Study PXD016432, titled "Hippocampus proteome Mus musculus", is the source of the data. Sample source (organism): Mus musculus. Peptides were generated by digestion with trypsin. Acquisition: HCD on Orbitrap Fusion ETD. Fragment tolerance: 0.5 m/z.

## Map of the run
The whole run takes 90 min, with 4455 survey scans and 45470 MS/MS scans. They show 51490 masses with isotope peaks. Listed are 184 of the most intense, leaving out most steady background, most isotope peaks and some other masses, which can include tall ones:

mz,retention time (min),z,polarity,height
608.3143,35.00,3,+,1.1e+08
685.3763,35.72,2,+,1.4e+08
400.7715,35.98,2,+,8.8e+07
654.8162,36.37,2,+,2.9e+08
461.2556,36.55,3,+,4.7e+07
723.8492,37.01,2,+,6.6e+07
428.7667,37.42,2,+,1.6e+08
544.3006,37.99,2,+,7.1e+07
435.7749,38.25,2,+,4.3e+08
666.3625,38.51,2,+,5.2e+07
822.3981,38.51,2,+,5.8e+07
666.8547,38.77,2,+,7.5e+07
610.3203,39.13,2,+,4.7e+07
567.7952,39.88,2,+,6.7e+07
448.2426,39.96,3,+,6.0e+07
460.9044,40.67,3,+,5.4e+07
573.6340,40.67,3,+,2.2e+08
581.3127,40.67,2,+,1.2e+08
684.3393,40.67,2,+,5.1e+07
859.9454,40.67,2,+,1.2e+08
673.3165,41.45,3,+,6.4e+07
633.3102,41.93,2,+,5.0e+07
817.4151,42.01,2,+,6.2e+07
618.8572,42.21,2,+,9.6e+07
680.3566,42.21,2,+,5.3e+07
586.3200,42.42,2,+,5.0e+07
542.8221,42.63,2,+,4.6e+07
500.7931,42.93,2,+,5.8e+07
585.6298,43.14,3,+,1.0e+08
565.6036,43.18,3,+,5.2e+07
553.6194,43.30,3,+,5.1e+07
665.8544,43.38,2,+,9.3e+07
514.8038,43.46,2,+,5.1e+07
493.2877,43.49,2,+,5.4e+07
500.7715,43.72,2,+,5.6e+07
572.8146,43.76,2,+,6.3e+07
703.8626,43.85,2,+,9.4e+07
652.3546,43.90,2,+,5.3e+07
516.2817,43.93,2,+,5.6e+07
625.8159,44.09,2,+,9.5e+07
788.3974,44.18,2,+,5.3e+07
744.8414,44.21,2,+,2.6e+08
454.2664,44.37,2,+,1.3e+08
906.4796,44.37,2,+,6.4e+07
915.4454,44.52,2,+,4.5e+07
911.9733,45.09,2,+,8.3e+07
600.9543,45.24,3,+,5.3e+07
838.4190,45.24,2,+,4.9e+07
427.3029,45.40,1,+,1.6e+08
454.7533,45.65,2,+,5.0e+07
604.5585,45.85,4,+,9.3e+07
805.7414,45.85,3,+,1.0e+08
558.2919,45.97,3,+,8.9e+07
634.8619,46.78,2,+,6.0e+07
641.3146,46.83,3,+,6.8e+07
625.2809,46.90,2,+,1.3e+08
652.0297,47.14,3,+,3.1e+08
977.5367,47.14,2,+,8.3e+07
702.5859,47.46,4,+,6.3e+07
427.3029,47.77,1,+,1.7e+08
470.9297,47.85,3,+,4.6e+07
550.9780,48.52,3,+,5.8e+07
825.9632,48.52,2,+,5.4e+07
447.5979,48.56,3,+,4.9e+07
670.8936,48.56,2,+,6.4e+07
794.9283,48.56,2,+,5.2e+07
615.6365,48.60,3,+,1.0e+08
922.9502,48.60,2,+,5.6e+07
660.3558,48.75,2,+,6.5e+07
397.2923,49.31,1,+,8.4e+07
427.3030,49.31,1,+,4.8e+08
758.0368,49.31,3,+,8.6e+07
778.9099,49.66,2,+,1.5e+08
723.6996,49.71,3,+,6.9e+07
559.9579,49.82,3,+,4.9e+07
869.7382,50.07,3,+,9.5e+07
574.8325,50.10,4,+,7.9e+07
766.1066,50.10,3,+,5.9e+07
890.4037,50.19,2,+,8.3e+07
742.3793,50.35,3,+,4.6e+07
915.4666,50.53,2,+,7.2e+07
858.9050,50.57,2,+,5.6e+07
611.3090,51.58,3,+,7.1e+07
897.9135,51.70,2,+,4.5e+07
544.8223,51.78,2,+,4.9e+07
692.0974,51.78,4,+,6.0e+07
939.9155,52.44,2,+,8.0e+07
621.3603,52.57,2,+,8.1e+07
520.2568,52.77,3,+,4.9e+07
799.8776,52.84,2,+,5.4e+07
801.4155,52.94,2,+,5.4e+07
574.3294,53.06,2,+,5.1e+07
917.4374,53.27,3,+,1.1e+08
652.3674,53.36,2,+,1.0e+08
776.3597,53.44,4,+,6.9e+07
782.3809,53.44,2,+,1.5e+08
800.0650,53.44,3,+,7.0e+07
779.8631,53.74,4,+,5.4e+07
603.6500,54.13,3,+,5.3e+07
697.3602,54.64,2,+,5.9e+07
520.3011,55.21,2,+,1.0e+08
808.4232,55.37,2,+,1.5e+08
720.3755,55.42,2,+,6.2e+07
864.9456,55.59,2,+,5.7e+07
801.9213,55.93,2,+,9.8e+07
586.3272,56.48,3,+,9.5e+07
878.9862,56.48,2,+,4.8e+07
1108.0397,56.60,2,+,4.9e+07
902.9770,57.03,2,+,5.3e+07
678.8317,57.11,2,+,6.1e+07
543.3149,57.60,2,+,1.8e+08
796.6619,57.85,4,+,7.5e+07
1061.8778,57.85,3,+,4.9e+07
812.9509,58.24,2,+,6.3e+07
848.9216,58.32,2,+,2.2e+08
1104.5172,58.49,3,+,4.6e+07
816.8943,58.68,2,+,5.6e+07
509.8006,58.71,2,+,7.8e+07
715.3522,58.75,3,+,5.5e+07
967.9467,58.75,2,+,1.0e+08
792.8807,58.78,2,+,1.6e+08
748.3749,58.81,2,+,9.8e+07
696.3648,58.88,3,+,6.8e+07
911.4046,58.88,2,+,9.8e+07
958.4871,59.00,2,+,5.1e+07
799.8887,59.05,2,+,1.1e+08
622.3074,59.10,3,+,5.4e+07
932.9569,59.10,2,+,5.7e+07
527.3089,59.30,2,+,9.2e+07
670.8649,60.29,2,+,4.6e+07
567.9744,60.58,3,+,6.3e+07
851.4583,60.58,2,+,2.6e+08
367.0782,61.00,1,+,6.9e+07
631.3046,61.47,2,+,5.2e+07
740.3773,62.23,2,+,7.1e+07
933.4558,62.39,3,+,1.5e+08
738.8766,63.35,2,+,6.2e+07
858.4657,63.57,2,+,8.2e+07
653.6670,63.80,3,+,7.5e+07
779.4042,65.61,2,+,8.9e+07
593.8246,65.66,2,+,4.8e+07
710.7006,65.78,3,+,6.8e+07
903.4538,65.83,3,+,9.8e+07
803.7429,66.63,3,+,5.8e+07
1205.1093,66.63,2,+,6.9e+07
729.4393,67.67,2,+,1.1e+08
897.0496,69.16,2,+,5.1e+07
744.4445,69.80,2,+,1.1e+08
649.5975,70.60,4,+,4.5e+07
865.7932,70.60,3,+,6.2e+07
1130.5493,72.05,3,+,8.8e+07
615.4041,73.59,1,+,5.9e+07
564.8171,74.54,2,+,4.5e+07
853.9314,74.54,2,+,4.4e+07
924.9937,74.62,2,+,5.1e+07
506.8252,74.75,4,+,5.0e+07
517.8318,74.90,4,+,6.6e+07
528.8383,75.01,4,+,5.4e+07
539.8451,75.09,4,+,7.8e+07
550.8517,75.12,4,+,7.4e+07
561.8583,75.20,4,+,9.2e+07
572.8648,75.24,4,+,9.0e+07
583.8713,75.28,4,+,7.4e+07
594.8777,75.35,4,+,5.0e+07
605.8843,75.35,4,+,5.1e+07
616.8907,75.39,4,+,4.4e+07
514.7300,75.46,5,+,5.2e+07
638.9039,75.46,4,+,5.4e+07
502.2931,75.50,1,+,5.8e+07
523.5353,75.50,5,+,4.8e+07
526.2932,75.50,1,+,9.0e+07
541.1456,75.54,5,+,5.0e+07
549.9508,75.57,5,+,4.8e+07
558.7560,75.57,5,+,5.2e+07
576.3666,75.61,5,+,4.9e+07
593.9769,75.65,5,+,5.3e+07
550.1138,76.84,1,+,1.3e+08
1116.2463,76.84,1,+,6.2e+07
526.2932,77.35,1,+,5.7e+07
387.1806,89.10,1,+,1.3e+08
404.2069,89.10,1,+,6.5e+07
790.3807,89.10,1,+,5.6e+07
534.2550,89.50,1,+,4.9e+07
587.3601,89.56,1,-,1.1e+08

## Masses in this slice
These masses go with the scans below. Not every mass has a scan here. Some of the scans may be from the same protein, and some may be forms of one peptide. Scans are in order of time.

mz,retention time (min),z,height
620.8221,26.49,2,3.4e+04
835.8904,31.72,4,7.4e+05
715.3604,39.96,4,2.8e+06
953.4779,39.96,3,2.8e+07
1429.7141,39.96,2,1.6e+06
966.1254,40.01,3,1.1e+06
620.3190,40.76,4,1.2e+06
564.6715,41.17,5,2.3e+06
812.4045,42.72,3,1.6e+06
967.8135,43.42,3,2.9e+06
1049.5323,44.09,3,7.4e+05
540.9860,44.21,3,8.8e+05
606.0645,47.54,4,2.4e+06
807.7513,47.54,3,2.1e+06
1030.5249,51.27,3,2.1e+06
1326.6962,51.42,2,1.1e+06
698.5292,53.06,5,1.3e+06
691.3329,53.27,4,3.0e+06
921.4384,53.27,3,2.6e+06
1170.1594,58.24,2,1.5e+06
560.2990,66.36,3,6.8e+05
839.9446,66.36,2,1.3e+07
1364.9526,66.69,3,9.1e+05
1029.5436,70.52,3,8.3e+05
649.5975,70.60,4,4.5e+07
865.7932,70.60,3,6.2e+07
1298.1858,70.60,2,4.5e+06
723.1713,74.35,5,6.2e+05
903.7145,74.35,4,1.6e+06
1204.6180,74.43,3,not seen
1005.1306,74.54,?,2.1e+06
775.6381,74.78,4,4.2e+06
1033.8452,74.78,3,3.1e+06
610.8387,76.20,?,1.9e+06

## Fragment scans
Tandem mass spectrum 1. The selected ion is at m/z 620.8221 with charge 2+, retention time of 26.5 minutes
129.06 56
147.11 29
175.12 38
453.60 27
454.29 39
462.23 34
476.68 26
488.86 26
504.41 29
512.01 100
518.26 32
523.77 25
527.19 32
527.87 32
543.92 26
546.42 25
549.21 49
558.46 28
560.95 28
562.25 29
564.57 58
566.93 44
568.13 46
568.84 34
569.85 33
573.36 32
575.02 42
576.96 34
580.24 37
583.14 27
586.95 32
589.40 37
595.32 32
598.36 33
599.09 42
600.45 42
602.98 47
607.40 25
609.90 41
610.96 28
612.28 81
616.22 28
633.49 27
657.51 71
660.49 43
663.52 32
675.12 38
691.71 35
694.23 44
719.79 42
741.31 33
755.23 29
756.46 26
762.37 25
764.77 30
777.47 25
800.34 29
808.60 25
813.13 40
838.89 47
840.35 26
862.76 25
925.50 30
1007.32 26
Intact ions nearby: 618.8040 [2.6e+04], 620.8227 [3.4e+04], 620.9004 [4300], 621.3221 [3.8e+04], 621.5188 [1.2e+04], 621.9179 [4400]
Peptide candidates: none found

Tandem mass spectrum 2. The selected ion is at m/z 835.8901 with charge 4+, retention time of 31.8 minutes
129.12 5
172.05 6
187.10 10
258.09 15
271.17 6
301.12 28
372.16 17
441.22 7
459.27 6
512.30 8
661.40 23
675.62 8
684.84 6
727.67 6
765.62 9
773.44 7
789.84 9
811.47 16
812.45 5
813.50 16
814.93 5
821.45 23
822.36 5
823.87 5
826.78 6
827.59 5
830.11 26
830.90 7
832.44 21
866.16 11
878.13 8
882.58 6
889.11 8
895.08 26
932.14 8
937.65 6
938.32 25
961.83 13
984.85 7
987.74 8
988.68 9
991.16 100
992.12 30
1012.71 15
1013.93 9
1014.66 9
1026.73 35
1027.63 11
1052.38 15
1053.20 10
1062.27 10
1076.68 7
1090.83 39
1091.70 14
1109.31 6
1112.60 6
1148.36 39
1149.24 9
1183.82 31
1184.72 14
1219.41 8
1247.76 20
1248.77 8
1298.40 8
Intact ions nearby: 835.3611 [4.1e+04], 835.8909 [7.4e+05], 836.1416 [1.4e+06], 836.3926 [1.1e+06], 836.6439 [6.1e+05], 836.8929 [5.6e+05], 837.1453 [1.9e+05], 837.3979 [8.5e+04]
Peptide candidates:
#1 [+43.0058]-AGEASAESTGAADGAAPEEGEAKKTEAPAAAGPEAK: 0.80
#2 something else: 0.20
Marked peaks: 811.47 -> y9, 882.58 -> y10, 1112.60 -> y12, 991.16 -> y20++, 661.40 -> y20+++, 1026.73 -> y21++, 1062.27 -> y22++, 1090.83 -> y23++, 727.67 -> y23+++, 1148.36 -> y24++, 1183.82 -> y25++, 1219.41 -> y26++, 1247.76 -> y27++, 832.44 -> y27+++, 1298.40 -> y28++, 866.16 -> y28+++, 895.08 -> y29+++, 961.83 -> y31+++, 172.05 -> b2, 301.12 -> b3, 372.16 -> b4, 459.27 -> b5, 129.12 -> y1-H2O, 441.22 -> b5-H2O, 512.30 -> b6-H2O, 813.50 -> y17++ or y26+++, 878.13 -> y18++ or b20-H2O++, 812.45 -> y9 13C

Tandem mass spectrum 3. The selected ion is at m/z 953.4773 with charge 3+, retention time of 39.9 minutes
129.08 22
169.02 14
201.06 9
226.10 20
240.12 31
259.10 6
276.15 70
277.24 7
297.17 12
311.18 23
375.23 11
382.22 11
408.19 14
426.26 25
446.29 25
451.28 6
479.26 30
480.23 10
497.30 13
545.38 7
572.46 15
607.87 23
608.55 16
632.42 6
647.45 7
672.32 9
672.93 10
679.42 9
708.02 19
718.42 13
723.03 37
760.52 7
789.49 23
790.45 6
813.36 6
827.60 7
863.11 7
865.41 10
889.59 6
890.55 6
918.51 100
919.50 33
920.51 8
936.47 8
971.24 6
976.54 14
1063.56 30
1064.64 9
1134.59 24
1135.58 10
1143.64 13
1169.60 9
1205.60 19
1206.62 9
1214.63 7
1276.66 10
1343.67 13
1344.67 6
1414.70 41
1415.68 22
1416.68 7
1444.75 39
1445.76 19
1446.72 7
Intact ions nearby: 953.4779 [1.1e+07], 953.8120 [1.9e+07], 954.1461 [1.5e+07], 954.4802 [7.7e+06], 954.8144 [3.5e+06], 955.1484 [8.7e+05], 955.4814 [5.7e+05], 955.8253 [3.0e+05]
Peptide candidates:
#1 APAPAAPAAAEPQAEAPAAAASSEQSVAVKE: 0.98
Marked peaks: 276.15 -> y2, 375.23 -> y3, 446.29 -> y4, 545.38 -> y5, 632.42 -> y6, 760.52 -> y7, 976.54 -> y9, 1063.56 -> y10, 1134.59 -> y11, 1205.60 -> y12, 1276.66 -> y13, 1444.75 -> y15, 723.03 -> y15++, 971.24 -> y20++, 169.02 -> b2, 240.12 -> b3, 408.19 -> b5, 479.26 -> b6, 647.45 -> b8, 718.42 -> b9, 789.49 -> b10, 918.51 -> b11, 1143.64 -> b13, 572.46 -> b13++, 1214.63 -> b14, 607.87 -> b14++, 1343.67 -> b15, 672.32 -> b15++, 1414.70 -> b16, 708.02 -> b16++, 827.60 -> b19++, 863.11 -> b20++, 259.10 -> y2-NH3, 451.28 -> a6, 480.23 -> b6 13C, 790.45 -> b10 13C, 919.50 -> b11 13C, 1064.64 -> y10 13C, 1135.58 -> y11 13C, 1206.62 -> y12 13C, 1344.67 -> b15 13C, 1415.68 -> b16 13C, 1445.76 -> y15 13C

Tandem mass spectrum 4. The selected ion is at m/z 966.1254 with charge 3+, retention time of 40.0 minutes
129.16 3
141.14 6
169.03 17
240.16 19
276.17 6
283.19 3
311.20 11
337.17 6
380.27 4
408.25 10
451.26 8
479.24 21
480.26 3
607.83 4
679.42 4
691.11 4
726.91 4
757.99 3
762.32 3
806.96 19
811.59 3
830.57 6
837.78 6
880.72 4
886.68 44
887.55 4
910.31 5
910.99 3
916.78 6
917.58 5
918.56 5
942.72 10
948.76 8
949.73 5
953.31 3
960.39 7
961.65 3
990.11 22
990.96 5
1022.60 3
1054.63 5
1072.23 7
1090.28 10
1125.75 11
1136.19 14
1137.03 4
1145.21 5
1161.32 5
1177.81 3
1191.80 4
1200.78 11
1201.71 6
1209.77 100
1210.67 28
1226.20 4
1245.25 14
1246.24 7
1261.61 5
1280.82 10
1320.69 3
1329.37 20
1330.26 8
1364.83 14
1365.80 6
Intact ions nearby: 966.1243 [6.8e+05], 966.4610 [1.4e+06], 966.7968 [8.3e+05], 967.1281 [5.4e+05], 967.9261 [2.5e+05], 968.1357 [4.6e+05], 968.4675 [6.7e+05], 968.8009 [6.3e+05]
Peptide candidates:
#1 APAPAAPAAAEPQAEAPAAAASSEQSVAVKE with a calcium ion in place of two protons (+37.947 Da) (unlocalised): 0.40
#2 something else: 0.60
Marked peaks: 276.17 -> y2, 990.11 -> y20++, 1054.63 -> y21++, 1090.28 -> y22++, 1125.75 -> y23++, 1161.32 -> y24++, 1209.77 -> y25++, 1245.25 -> y26++, 1280.82 -> y27++, 1329.37 -> y28++, 1364.83 -> y29++, 169.03 -> b2, 240.16 -> b3, 337.17 -> b4, 408.25 -> b5, 479.24 -> b6, 918.56 -> b11, 726.91 -> b16++, 1226.20 -> b27++, 1261.61 -> b28++, 1200.78 -> y25-H2O++, 141.14 -> a2, 451.26 -> a6, 480.26 -> b6 13C

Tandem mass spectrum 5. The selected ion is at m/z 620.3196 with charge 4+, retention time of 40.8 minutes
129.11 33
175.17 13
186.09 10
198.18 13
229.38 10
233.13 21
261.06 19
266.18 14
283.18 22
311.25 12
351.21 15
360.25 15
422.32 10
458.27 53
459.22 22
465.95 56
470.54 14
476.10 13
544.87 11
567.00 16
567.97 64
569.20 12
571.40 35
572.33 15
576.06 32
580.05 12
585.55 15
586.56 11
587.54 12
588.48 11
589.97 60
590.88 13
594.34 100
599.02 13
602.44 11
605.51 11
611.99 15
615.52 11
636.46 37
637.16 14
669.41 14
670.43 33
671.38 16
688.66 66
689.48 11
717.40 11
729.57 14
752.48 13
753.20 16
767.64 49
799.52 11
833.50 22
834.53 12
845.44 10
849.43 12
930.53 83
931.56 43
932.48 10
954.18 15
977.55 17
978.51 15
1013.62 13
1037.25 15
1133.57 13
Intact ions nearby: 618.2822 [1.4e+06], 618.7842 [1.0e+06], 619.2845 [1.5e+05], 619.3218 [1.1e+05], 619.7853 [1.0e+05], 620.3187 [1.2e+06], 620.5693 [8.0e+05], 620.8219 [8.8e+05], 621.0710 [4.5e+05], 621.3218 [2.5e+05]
Peptide candidates: not identified

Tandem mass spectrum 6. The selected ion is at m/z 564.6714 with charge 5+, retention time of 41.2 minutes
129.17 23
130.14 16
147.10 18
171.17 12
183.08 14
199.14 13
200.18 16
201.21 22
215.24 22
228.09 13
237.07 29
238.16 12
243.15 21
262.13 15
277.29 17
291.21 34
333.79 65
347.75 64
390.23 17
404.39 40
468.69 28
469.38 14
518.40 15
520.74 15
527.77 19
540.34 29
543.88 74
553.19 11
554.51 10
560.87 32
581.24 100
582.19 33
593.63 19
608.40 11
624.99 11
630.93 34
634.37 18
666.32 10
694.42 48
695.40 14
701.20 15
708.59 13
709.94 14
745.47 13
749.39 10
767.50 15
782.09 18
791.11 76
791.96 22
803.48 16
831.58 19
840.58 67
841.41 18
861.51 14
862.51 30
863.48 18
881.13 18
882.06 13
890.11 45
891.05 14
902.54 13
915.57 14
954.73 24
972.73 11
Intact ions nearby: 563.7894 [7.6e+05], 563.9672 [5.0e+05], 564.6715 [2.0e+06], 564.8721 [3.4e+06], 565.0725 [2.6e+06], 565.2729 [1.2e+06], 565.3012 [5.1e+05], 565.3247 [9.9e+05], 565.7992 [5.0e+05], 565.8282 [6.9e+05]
Peptide candidates:
#1 DGRDHIIEVVGSSM[+57.0215]PLIGDHQDEDK: 0.45
#2 DGRDHIIEVVGSSMPLIGDH[+57.0215]QDEDK: 0.15
#3 something else: 0.40
Localization is not certain.
Marked peaks for the first candidate: 147.10 -> y1, 262.13 -> y2, 634.37 -> y5, 543.88 -> y14+++, 581.24 -> b5, 291.21 -> b5++, 694.42 -> b6, 347.75 -> b6++, 404.39 -> b7++, 468.69 -> b8++, 518.40 -> b9++, 129.17 -> y1-H2O, 630.93 -> b12-H2O++, 582.19 -> b5 13C, 695.40 -> b6 13C

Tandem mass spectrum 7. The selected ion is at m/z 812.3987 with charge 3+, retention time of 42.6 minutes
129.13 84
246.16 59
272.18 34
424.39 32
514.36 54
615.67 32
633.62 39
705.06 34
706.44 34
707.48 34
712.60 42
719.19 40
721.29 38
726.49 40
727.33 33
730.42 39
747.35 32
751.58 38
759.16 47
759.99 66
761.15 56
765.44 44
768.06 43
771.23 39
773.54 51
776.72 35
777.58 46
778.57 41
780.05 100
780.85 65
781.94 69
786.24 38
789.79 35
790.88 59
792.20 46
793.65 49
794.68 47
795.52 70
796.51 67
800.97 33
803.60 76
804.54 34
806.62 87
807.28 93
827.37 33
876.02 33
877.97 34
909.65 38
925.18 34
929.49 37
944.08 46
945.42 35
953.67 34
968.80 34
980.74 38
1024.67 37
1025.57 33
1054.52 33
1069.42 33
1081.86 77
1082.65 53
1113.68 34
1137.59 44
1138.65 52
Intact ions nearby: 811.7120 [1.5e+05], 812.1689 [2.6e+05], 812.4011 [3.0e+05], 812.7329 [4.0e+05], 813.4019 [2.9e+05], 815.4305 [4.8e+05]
Peptide candidates:
#1 C[+57.0215]IC[+57.0215]NHLSLATKLDEEHPELR: 0.99
Marked peaks: 514.36 -> y4, 909.65 -> y7, 1024.67 -> y8, 1137.59 -> y9, 633.62 -> y10++, 876.02 -> y15++, 1081.86 -> y18++, 1069.42 -> b9, 706.44 -> b12++, 246.16 -> a2, 806.62 -> precursor-H2O+++

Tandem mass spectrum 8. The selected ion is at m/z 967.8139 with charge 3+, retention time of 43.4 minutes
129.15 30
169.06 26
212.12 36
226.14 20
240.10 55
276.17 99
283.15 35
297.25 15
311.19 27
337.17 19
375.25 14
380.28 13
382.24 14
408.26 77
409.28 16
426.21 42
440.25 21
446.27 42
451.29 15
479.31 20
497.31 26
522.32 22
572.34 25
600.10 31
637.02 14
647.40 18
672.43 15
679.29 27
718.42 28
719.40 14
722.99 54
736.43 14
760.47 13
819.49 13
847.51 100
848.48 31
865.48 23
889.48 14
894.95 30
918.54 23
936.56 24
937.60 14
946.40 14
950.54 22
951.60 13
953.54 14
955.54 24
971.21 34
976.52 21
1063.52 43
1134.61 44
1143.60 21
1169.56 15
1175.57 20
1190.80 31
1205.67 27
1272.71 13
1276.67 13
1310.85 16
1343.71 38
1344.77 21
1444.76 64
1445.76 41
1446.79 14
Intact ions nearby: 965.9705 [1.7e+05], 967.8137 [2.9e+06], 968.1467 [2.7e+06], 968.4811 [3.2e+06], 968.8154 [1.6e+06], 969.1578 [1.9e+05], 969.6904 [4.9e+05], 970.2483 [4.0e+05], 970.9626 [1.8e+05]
Peptide candidates: no reliable match

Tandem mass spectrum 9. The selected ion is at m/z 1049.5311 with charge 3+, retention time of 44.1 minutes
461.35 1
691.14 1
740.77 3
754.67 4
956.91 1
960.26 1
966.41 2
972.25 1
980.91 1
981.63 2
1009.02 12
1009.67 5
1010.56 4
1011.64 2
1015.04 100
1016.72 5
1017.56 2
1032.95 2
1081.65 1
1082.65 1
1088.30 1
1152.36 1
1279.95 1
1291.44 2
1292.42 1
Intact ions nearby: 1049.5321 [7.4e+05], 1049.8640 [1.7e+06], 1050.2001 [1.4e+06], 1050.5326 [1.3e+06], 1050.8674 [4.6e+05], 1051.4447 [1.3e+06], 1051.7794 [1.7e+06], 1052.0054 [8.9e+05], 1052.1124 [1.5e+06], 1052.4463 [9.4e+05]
Peptide candidates: unidentified

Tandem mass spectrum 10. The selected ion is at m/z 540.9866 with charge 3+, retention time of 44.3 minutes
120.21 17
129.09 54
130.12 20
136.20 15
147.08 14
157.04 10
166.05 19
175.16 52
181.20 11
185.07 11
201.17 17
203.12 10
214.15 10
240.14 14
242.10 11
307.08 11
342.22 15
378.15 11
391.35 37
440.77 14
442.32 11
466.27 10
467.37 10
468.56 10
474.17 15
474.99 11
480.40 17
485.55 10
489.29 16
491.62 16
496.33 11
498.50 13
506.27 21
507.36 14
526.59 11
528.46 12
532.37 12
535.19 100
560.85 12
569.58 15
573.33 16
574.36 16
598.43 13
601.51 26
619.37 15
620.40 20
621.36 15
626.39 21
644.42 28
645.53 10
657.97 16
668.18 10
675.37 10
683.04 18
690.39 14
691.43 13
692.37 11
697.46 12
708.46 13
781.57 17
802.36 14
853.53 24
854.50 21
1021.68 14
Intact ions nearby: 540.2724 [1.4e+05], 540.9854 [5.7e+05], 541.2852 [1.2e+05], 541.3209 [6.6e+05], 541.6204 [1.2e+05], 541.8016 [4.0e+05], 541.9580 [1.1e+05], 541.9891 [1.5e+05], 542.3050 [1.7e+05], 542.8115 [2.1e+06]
Peptide candidates:
#1 QKLIEEVHAVVTVR: 0.99
Marked peaks: 175.16 -> y1, 474.17 -> y4, 573.33 -> y5, 644.42 -> y6, 781.57 -> y7, 391.35 -> y7++, 440.77 -> y8++, 683.04 -> y12++, 129.09 -> b2++, 489.29 -> b8++, 240.14 -> b2-NH3, 342.22 -> a3, 626.39 -> y11++ or y6-H2O, 535.19 -> precursor-H2O+++, 645.53 -> y6 13C

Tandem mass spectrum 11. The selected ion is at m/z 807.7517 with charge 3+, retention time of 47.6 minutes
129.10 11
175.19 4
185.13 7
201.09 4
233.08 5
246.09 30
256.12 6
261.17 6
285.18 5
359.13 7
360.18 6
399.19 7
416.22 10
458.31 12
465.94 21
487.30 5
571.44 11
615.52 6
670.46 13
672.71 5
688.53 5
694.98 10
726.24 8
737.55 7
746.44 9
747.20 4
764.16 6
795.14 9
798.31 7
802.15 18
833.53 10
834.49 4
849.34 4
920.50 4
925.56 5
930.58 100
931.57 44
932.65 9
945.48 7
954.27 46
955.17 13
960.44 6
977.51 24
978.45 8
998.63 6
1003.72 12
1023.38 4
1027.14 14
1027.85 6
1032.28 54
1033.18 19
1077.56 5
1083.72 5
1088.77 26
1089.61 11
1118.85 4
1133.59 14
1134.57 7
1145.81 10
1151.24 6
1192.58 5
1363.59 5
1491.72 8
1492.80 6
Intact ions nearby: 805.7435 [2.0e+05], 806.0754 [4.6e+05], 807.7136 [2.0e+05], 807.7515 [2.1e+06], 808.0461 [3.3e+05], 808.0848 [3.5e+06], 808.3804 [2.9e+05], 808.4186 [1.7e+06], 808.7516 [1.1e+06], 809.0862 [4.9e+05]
Peptide candidates:
#1 MNLGVGAYRDDNGKPYVLPSVR: 0.99
Marked peaks: 175.19 -> y1, 458.31 -> y4, 571.44 -> y5, 670.46 -> y6, 833.53 -> y7, 930.58 -> y8, 465.94 -> y8++, 615.52 -> y11++, 925.56 -> y16++, 954.27 -> y17++, 1003.72 -> y18++, 1032.28 -> y19++, 1088.77 -> y20++, 726.24 -> y20+++, 1145.81 -> y21++, 246.09 -> b2, 359.13 -> b3, 416.22 -> b4, 1077.56 -> b10, 1192.58 -> b11, 1363.59 -> b13, 1491.72 -> b14, 746.44 -> b14++, 795.14 -> b15++, 256.12 -> y2-H2O, 399.19 -> b4-NH3, 737.55 -> b14-H2O++, 802.15 -> precursor-H2O+++, 834.49 -> y7 13C, 931.57 -> y8 13C, 1492.80 -> b14 13C

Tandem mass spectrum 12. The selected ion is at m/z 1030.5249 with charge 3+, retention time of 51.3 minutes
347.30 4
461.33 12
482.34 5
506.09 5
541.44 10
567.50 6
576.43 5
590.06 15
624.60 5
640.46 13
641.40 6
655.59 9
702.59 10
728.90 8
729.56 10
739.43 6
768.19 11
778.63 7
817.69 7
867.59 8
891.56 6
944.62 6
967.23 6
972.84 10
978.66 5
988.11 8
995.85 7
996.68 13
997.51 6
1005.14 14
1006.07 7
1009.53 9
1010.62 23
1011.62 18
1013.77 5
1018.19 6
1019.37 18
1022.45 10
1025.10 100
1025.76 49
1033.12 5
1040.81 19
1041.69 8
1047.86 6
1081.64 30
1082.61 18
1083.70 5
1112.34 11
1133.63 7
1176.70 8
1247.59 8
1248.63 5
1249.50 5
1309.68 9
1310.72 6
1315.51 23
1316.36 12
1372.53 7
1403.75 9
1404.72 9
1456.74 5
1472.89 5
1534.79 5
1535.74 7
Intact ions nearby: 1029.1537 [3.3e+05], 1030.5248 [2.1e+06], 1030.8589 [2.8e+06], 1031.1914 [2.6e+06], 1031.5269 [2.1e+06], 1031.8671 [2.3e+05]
Peptide candidates:
#1 RVIISAPSADAPMFVMGVNHEKYDNSLK: 0.99
Marked peaks: 347.30 -> y3, 461.33 -> y4, 576.43 -> y5, 739.43 -> y6, 567.50 -> y9++, 1247.59 -> y10, 624.60 -> y10++, 1403.75 -> y12, 702.59 -> y12++, 1534.79 -> y13, 768.19 -> y13++, 1005.14 -> y17++, 1040.81 -> y18++, 482.34 -> b4, 640.46 -> b6, 1010.62 -> b10, 506.09 -> b10++, 1081.64 -> b11, 590.06 -> b12++, 1309.68 -> b13, 655.59 -> b13++, 1456.74 -> b14, 728.90 -> b14++, 778.63 -> b15++, 1047.86 -> b20++, 1112.34 -> b21++, 1315.51 -> b24++, 541.44 -> b11++ or a5, 996.68 -> y8 or y17-NH3++, 641.40 -> b6 13C, 1011.62 -> b10 13C, 1082.61 -> b11 13C, 1248.63 -> y10 13C, 1310.72 -> b13 13C, 1404.72 -> y12 13C

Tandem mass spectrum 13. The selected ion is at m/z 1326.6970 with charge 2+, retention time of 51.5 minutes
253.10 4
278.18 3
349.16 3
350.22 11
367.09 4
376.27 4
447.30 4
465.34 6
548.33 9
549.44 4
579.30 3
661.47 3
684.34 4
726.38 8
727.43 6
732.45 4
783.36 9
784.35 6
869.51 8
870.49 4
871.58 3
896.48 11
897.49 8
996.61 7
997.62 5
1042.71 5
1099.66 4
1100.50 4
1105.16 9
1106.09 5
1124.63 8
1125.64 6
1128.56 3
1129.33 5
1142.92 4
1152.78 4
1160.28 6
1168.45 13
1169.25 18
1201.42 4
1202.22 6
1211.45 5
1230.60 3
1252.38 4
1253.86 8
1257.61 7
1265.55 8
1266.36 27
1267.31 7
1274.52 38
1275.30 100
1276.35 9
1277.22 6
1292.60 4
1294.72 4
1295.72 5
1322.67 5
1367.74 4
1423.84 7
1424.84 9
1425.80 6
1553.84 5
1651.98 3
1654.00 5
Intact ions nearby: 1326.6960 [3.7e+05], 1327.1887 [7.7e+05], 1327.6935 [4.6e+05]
Peptide candidates:
#1 VIHDNFGIVEGLM[+57.0215]TTVHAITATQK: 0.70
#2 something else: 0.30
Marked peaks: 376.27 -> y3, 548.33 -> y5, 661.47 -> y6, 732.45 -> y7, 869.51 -> y8, 350.22 -> b3, 465.34 -> b4, 579.30 -> b5, 726.38 -> b6, 783.36 -> b7, 896.48 -> b8, 1124.63 -> b10, 1294.72 -> b12, 549.44 -> y5 13C, 870.49 -> y8 13C, 897.49 -> b8 13C, 1125.64 -> b10 13C

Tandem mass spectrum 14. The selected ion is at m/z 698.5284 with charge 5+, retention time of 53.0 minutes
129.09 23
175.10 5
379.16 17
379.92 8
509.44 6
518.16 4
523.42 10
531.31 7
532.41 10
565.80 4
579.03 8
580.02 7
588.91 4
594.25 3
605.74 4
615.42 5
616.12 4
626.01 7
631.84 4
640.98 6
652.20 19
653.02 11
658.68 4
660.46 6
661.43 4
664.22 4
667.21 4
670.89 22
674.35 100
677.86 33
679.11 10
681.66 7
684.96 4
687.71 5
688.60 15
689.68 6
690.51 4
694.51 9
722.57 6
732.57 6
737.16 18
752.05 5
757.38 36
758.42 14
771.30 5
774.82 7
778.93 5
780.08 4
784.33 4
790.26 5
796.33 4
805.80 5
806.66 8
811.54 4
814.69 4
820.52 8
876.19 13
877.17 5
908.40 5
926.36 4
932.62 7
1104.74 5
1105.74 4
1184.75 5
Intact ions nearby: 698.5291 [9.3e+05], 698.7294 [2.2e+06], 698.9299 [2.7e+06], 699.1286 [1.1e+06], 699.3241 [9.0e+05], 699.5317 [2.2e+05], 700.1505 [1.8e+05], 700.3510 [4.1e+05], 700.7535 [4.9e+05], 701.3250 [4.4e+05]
Peptide candidates: unassigned

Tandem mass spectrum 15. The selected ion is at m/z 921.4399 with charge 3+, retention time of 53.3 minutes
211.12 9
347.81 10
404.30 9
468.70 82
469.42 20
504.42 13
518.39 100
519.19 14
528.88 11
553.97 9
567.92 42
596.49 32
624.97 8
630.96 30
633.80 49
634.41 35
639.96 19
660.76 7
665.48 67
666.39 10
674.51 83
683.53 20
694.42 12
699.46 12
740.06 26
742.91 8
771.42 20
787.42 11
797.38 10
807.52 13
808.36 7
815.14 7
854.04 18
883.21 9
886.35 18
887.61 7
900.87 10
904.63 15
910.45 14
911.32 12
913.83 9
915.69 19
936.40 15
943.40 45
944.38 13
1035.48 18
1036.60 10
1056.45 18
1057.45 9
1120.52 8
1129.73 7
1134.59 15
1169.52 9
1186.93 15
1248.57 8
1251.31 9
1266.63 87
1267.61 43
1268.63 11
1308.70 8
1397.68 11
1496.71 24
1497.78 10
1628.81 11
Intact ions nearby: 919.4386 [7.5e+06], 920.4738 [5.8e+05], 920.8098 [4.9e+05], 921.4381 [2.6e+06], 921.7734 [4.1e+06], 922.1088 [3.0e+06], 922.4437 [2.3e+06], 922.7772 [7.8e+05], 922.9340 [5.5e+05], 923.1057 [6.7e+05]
Peptide candidates:
#1 DGRDHIIEVVGSSMPLIGDHQDEDK: 0.98
Marked peaks: 634.41 -> y5, 771.42 -> y6, 886.35 -> y7, 943.40 -> y8, 1056.45 -> y9, 528.88 -> y9++, 1169.52 -> y10, 1266.63 -> y11, 633.80 -> y11++, 1397.68 -> y12, 699.46 -> y12++, 742.91 -> y13++, 1628.81 -> y15, 815.14 -> y15++, 913.83 -> y17++, 883.21 -> y24+++, 694.42 -> b6, 347.81 -> b6++, 807.52 -> b7, 404.30 -> b7++, 936.40 -> b8, 468.70 -> b8++, 1035.48 -> b9, 518.39 -> b9++, 1134.59 -> b10, 567.92 -> b10++, 596.49 -> b11++, 639.96 -> b12++, 683.53 -> b13++, 1496.71 -> b14, 797.38 -> b15++, 854.04 -> b16++, 910.45 -> b17++, 1186.93 -> b22++, 1251.31 -> b23++, 1308.70 -> b24++, 1248.57 -> y11-H2O, 624.97 -> y11-H2O++, 630.96 -> b12-H2O++, 674.51 -> b13-H2O++, 740.06 -> b14-H2O++, 1120.52 -> b21-NH3++ or b21-H2O++, 915.69 -> precursor-H2O+++, 808.36 -> b7 13C, 944.38 -> y8 13C, 1036.60 -> b9 13C, 1057.45 -> y9 13C, 1267.61 -> y11 13C, 1497.78 -> b14 13C

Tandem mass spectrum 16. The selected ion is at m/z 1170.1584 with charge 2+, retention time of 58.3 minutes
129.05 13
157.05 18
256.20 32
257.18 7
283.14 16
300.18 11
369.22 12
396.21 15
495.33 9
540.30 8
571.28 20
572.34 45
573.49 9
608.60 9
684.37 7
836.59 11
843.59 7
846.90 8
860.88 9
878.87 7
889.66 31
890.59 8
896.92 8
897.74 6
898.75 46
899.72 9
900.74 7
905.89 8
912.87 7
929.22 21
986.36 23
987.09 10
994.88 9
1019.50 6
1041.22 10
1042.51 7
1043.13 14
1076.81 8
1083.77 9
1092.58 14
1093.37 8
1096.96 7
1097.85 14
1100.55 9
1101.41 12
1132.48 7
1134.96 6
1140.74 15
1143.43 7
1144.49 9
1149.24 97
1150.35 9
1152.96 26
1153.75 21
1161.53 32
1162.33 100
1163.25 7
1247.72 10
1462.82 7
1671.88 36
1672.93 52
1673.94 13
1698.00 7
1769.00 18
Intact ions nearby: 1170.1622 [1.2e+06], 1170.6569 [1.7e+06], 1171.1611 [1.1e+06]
Peptide candidates:
#1 [+43.0058]-LVINGKPITIFQERDPTNIK: 0.85
#2 something else: 0.15
Marked peaks: 572.34 -> y5, 843.59 -> y7, 1100.55 -> y9, 1247.72 -> y10, 1671.88 -> y14, 836.59 -> y14++, 929.22 -> y16++, 1042.51 -> y18++, 157.05 -> b1, 256.20 -> b2, 369.22 -> b3, 540.30 -> b5, 1092.58 -> b10, 684.37 -> b12++, 129.05 -> a1 or y1-H2O, 1161.53 -> precursor-H2O++, 573.49 -> y5 13C

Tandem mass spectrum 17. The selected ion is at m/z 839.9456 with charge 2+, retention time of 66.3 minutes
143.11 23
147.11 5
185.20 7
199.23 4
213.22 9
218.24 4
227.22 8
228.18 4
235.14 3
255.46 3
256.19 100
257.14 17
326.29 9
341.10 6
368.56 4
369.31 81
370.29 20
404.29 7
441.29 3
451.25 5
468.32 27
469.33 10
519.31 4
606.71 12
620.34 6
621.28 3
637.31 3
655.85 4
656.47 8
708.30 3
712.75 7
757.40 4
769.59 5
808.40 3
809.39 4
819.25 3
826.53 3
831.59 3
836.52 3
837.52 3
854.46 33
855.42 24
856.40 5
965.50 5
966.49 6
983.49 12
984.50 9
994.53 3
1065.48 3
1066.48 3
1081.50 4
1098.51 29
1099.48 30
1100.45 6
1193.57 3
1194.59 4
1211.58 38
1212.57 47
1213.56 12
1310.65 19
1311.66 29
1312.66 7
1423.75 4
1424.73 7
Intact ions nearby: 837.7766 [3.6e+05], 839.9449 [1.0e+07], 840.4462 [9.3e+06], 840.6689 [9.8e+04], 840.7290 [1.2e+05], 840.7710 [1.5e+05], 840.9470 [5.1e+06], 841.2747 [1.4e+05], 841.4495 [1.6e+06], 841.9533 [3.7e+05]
Peptide candidates:
#1 [+43.0058]-VLLVIDEPHTDWAK: 0.90
Marked peaks: 147.11 -> y1, 218.24 -> y2, 404.29 -> y3, 519.31 -> y4, 620.34 -> y5, 757.40 -> y6, 854.46 -> y7, 983.49 -> y8, 1098.51 -> y9, 1211.58 -> y10, 606.71 -> y10++, 1310.65 -> y11, 655.85 -> y11++, 1423.75 -> y12, 143.11 -> b1, 256.19 -> b2, 369.31 -> b3, 468.32 -> b4, 836.52 -> y7-H2O, 965.50 -> y8-H2O, 966.49 -> y8-NH3, 1081.50 -> y9-NH3, 1193.57 -> y10-H2O, 1194.59 -> y10-NH3, 370.29 -> b3 13C, 469.33 -> b4 13C, 621.28 -> y5 13C, 984.50 -> y8 13C

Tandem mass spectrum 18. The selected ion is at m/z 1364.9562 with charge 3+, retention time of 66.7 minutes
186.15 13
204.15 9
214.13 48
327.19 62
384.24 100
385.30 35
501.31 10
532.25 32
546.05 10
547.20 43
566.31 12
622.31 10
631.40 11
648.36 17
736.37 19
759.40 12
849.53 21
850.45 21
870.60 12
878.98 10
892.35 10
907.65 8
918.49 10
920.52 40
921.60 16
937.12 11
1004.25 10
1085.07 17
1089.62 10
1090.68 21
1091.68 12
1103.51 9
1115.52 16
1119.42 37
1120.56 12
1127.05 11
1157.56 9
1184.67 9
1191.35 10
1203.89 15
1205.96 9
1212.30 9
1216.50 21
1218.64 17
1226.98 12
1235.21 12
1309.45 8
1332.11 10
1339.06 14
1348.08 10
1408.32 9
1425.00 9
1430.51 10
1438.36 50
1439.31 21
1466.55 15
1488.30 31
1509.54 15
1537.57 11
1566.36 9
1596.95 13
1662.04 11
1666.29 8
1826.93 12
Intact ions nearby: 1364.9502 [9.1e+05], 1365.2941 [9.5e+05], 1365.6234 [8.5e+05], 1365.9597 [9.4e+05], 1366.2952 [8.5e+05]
Peptide candidates:
#1 [+43.0058]-GILGYTEDQVVSC[+57.0215]DFNSNSHSSTFDAGAGIALNDNFVK: 0.40
#2 something else: 0.60
Marked peaks: 622.31 -> y5, 736.37 -> y6, 849.53 -> y7, 920.52 -> y8, 1090.68 -> y10, 546.05 -> y10++, 870.60 -> y17++, 1826.93 -> y18, 1537.57 -> y29++, 214.13 -> b2, 327.19 -> b3, 384.24 -> b4, 547.20 -> b5, 648.36 -> b6, 892.35 -> b8, 1119.42 -> b10, 1466.55 -> b27++, 759.40 -> b7-H2O, 186.15 -> a2, 1218.64 -> y12 or b11, 1438.36 -> y27++ or b26++, 385.30 -> b4 13C, 921.60 -> y8 13C, 1091.68 -> y10 13C, 1120.56 -> b10 13C

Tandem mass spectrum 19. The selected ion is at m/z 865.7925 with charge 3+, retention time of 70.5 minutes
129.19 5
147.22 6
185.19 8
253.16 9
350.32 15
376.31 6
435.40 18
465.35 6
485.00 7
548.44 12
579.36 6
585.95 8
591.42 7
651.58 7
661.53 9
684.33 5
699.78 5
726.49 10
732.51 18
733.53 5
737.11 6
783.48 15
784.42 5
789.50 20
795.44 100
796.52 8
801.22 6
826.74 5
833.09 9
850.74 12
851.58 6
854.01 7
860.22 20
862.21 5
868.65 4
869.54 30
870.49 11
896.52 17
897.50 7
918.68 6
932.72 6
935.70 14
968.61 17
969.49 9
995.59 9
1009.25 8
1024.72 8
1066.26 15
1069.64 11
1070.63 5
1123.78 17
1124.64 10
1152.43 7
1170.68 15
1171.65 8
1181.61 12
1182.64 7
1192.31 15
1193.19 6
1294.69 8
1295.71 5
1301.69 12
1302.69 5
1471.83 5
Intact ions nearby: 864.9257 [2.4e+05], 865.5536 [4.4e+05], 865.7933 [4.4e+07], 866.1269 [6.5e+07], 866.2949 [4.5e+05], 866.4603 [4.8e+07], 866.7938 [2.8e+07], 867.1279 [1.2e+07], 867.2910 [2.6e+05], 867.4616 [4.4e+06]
Peptide candidates:
#1 VIHDNFGIVEGLMTTVHAITATQK: 0.99
Marked peaks: 147.22 -> y1, 376.31 -> y3, 548.44 -> y5, 661.53 -> y6, 732.51 -> y7, 869.54 -> y8, 435.40 -> y8++, 968.61 -> y9, 485.00 -> y9++, 1069.64 -> y10, 1170.68 -> y11, 585.95 -> y11++, 1301.69 -> y12, 651.58 -> y12++, 1471.83 -> y14, 801.22 -> y15++, 850.74 -> y16++, 935.70 -> y18++, 1009.25 -> y19++, 1123.78 -> y21++, 1192.31 -> y22++, 795.44 -> y22+++, 833.09 -> y23+++, 350.32 -> b3, 465.35 -> b4, 579.36 -> b5, 726.49 -> b6, 783.48 -> b7, 896.52 -> b8, 995.59 -> b9, 1181.61 -> b11, 591.42 -> b11++, 1294.69 -> b12, 932.72 -> b17++, 1024.72 -> b19++, 129.19 -> y1-H2O, 185.19 -> a2, 1066.26 -> y20++ or b20-H2O++, 860.22 -> precursor-H2O+++, 733.53 -> y7 13C, 784.42 -> b7 13C, 870.49 -> y8 13C, 897.50 -> b8 13C, 969.49 -> y9 13C, 1070.63 -> y10 13C, 1171.65 -> y11 13C, 1182.64 -> b11 13C, 1295.71 -> b12 13C, 1302.69 -> y12 13C

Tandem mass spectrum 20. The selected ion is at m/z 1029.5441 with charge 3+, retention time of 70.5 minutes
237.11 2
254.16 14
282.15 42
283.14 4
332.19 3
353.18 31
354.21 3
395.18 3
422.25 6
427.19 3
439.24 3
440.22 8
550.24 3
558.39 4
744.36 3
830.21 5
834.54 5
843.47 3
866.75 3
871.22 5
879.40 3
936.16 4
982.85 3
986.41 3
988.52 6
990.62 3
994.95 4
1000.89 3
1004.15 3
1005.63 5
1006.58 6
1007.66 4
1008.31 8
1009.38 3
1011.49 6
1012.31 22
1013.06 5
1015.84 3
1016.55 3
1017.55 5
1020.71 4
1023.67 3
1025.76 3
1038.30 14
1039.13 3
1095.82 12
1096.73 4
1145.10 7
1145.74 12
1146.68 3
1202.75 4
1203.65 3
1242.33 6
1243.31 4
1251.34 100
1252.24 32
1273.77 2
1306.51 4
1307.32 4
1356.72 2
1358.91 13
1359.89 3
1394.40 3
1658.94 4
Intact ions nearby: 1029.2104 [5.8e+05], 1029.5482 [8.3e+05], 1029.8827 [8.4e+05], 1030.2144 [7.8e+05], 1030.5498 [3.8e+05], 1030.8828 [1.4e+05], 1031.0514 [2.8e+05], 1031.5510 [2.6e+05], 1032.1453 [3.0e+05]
Peptide candidates:
#1 MPSVSKAAAAALSGSPPQTEKPTHYRYLK: 0.60
#2 something else: 0.40
Marked peaks: 440.22 -> y6++, 994.95 -> y17++, 843.47 -> b9, 422.25 -> b9++, 1005.63 -> b21++, 1095.82 -> b23-H2O++, 1023.67 -> precursor-H2O+++

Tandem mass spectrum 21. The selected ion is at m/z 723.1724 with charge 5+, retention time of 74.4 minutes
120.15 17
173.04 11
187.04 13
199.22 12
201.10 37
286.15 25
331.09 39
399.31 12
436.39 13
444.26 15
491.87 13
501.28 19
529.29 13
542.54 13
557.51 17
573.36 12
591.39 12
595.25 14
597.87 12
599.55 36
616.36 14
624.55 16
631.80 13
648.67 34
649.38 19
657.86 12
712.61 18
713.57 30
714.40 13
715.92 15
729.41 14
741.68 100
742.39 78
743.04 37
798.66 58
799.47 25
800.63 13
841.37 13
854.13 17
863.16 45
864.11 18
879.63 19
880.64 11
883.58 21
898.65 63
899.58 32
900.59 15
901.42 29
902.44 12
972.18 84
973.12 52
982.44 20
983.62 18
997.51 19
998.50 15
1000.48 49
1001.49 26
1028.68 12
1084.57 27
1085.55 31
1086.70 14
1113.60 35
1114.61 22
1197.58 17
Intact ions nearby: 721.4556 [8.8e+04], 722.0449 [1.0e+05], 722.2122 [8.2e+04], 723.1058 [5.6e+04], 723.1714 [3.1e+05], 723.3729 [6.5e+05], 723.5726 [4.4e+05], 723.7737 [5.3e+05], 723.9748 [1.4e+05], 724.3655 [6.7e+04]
Peptide candidates:
#1 EAALKESGDVLLSGADIFAELGEVISGAKPAHC[+57.0215]EK: 0.99
Marked peaks: 573.36 -> y4, 997.51 -> y9, 1084.57 -> y10, 1197.58 -> y11, 713.57 -> y13++, 798.66 -> y15++, 863.16 -> y16++, 898.65 -> y17++, 972.18 -> y18++, 648.67 -> y18+++, 1028.68 -> y19++, 201.10 -> b2, 729.41 -> b7, 901.42 -> b9, 1000.48 -> b10, 1113.60 -> b11, 557.51 -> b11++, 982.44 -> b10-H2O, 173.04 -> a2, 599.55 -> y17+++ or y11++, 120.15 -> F immonium, 902.44 -> b9 13C, 998.50 -> y9 13C, 1001.49 -> b10 13C, 1114.61 -> b11 13C

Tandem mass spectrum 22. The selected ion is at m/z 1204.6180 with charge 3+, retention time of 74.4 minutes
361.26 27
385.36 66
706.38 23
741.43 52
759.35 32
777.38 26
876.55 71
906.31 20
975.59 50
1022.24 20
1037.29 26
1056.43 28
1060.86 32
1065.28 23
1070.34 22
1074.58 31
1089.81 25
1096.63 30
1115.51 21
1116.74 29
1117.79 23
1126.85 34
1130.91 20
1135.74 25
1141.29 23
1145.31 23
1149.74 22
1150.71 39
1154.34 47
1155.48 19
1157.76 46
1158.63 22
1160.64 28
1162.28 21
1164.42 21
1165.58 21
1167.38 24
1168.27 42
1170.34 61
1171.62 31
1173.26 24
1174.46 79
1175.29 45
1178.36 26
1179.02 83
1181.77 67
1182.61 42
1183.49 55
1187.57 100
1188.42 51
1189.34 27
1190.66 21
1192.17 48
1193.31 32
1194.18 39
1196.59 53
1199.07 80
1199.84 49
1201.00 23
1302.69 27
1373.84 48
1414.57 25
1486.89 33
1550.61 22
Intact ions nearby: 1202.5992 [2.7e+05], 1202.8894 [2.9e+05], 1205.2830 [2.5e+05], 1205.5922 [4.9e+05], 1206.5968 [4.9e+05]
Peptide candidates:
#1 EAALKESGDVLLSGADIFAELGEVISGAKPAHC[+57.0215]EK: 0.60
#2 something else: 0.40
Marked peaks: 741.43 -> y6, 1550.61 -> y30++, 385.36 -> b4, 1141.29 -> y22-H2O++, 1096.63 -> b11-NH3

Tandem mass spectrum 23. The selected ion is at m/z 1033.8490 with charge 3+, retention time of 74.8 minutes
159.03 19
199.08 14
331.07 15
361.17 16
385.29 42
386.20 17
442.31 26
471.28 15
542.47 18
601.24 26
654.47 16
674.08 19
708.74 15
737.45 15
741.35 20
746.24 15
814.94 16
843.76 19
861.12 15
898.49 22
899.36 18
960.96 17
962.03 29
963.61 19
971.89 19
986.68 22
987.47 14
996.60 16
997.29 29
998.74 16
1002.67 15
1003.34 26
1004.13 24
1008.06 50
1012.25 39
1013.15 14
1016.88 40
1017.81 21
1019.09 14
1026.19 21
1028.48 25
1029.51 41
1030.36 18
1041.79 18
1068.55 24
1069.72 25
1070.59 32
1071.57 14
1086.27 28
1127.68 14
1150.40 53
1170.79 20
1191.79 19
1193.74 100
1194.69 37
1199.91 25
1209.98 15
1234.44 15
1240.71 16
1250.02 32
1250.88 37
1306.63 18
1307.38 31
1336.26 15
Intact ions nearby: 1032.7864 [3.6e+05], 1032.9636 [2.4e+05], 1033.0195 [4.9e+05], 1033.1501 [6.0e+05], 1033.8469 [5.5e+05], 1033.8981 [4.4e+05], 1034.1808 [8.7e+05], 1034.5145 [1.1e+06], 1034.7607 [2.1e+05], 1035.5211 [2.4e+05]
Compared with scan 21, the neutral mass is about 512.30 Da lighter. Recurring here: that scan's y9, y17++ and y18++. Shifted by that mass: that scan's b11 to 601.24 (b6 here).
Peptide candidates:
#1 ESGDVLLSGADIFAELGEVISGAKPAHC[+57.0215]EK: 0.90
Marked peaks: 741.35 -> y6, 997.29 -> y9, 898.49 -> y17++, 971.89 -> y18++, 1086.27 -> y20++, 1150.40 -> y22++, 1193.74 -> y23++, 1250.02 -> y24++, 1306.63 -> y25++, 962.03 -> y28+++, 601.24 -> b6, 199.08 -> b2-H2O, 361.17 -> a4

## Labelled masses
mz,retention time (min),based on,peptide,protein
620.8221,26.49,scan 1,not assigned,-
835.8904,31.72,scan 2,[+43.0058]-AGEASAESTGAADGAAPEEGEAKKTEAPAAAGPEAK (uncertain),"Basp1, if the peptide is right"
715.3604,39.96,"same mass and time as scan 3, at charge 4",APAPAAPAAAEPQAEAPAAAASSEQSVAVKE,Basp1
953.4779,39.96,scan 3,APAPAAPAAAEPQAEAPAAAASSEQSVAVKE,Basp1
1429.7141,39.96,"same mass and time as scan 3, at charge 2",APAPAAPAAAEPQAEAPAAAASSEQSVAVKE,Basp1
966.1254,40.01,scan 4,APAPAAPAAAEPQAEAPAAAASSEQSVAVKE with a calcium ion in place of two protons (+37.947 Da); the site is not settled (only a guess),"Basp1, if the peptide is right"
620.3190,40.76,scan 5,not assigned,-
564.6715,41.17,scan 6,DGRDHIIEVVGSSM[+57.0215]PLIGDHQDEDK (only a guess),"Syn1, if the peptide is right"
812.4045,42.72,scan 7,C[+57.0215]IC[+57.0215]NHLSLATKLDEEHPELR,Scrn1
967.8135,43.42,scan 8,not assigned,-
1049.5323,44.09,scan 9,not assigned,-
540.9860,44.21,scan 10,QKLIEEVHAVVTVR,Ap2s1
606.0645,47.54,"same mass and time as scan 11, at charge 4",MNLGVGAYRDDNGKPYVLPSVR,Got2
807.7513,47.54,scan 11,MNLGVGAYRDDNGKPYVLPSVR,Got2
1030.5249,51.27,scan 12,RVIISAPSADAPMFVMGVNHEKYDNSLK,Gapdh
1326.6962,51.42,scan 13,VIHDNFGIVEGLM[+57.0215]TTVHAITATQK (uncertain),"Gapdh, if the peptide is right"
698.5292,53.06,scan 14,not assigned,-
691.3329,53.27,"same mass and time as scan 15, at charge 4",DGRDHIIEVVGSSMPLIGDHQDEDK,Syn1
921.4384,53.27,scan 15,DGRDHIIEVVGSSMPLIGDHQDEDK,Syn1
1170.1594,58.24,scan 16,[+43.0058]-LVINGKPITIFQERDPTNIK,Gapdh
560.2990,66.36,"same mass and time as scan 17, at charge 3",[+43.0058]-VLLVIDEPHTDWAK,Syn1
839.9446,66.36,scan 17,[+43.0058]-VLLVIDEPHTDWAK,Syn1
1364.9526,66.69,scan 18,[+43.0058]-GILGYTEDQVVSC[+57.0215]DFNSNSHSSTFDAGAGIALNDNFVK (only a guess),"Gapdh, if the peptide is right"
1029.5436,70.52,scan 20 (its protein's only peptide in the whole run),MPSVSKAAAAALSGSPPQTEKPTHYRYLK (uncertain),"Unkl, if the peptide is right (rests on one peptide)"
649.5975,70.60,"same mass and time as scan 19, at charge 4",VIHDNFGIVEGLMTTVHAITATQK,Gapdh
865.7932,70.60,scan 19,VIHDNFGIVEGLMTTVHAITATQK,Gapdh
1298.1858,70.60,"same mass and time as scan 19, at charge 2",VIHDNFGIVEGLMTTVHAITATQK,Gapdh
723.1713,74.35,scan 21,EAALKESGDVLLSGADIFAELGEVISGAKPAHC[+57.0215]EK,Crym
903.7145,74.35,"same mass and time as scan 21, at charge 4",EAALKESGDVLLSGADIFAELGEVISGAKPAHC[+57.0215]EK,Crym
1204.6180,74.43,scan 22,EAALKESGDVLLSGADIFAELGEVISGAKPAHC[+57.0215]EK (uncertain),"Crym, if the peptide is right"
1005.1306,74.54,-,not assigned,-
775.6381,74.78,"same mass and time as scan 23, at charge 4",ESGDVLLSGADIFAELGEVISGAKPAHC[+57.0215]EK,Crym
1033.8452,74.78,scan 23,ESGDVLLSGADIFAELGEVISGAKPAHC[+57.0215]EK,Crym
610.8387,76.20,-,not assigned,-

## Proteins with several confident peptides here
- Scans 12, 16 and 19: 3 peptides of Glyceraldehyde-3-phosphate dehydrogenase (Gapdh, P16858). These scans cover residues 65-84, 116-143 and 161-184 of its 333 residues. Scans 13 and 18 may belong here too.
- Scans 15 and 17: 2 peptides of Synapsin-1 (Syn1, O88935). These scans cover residues 115-128 and 379-403 of its 706 residues. Scan 6 may belong here too.
- Scans 21 and 23: 2 peptides of Ketimine reductase mu-crystallin (Crym, O54983). These scans cover residues 251-285 of its 313 residues. Scan 22 may belong here too.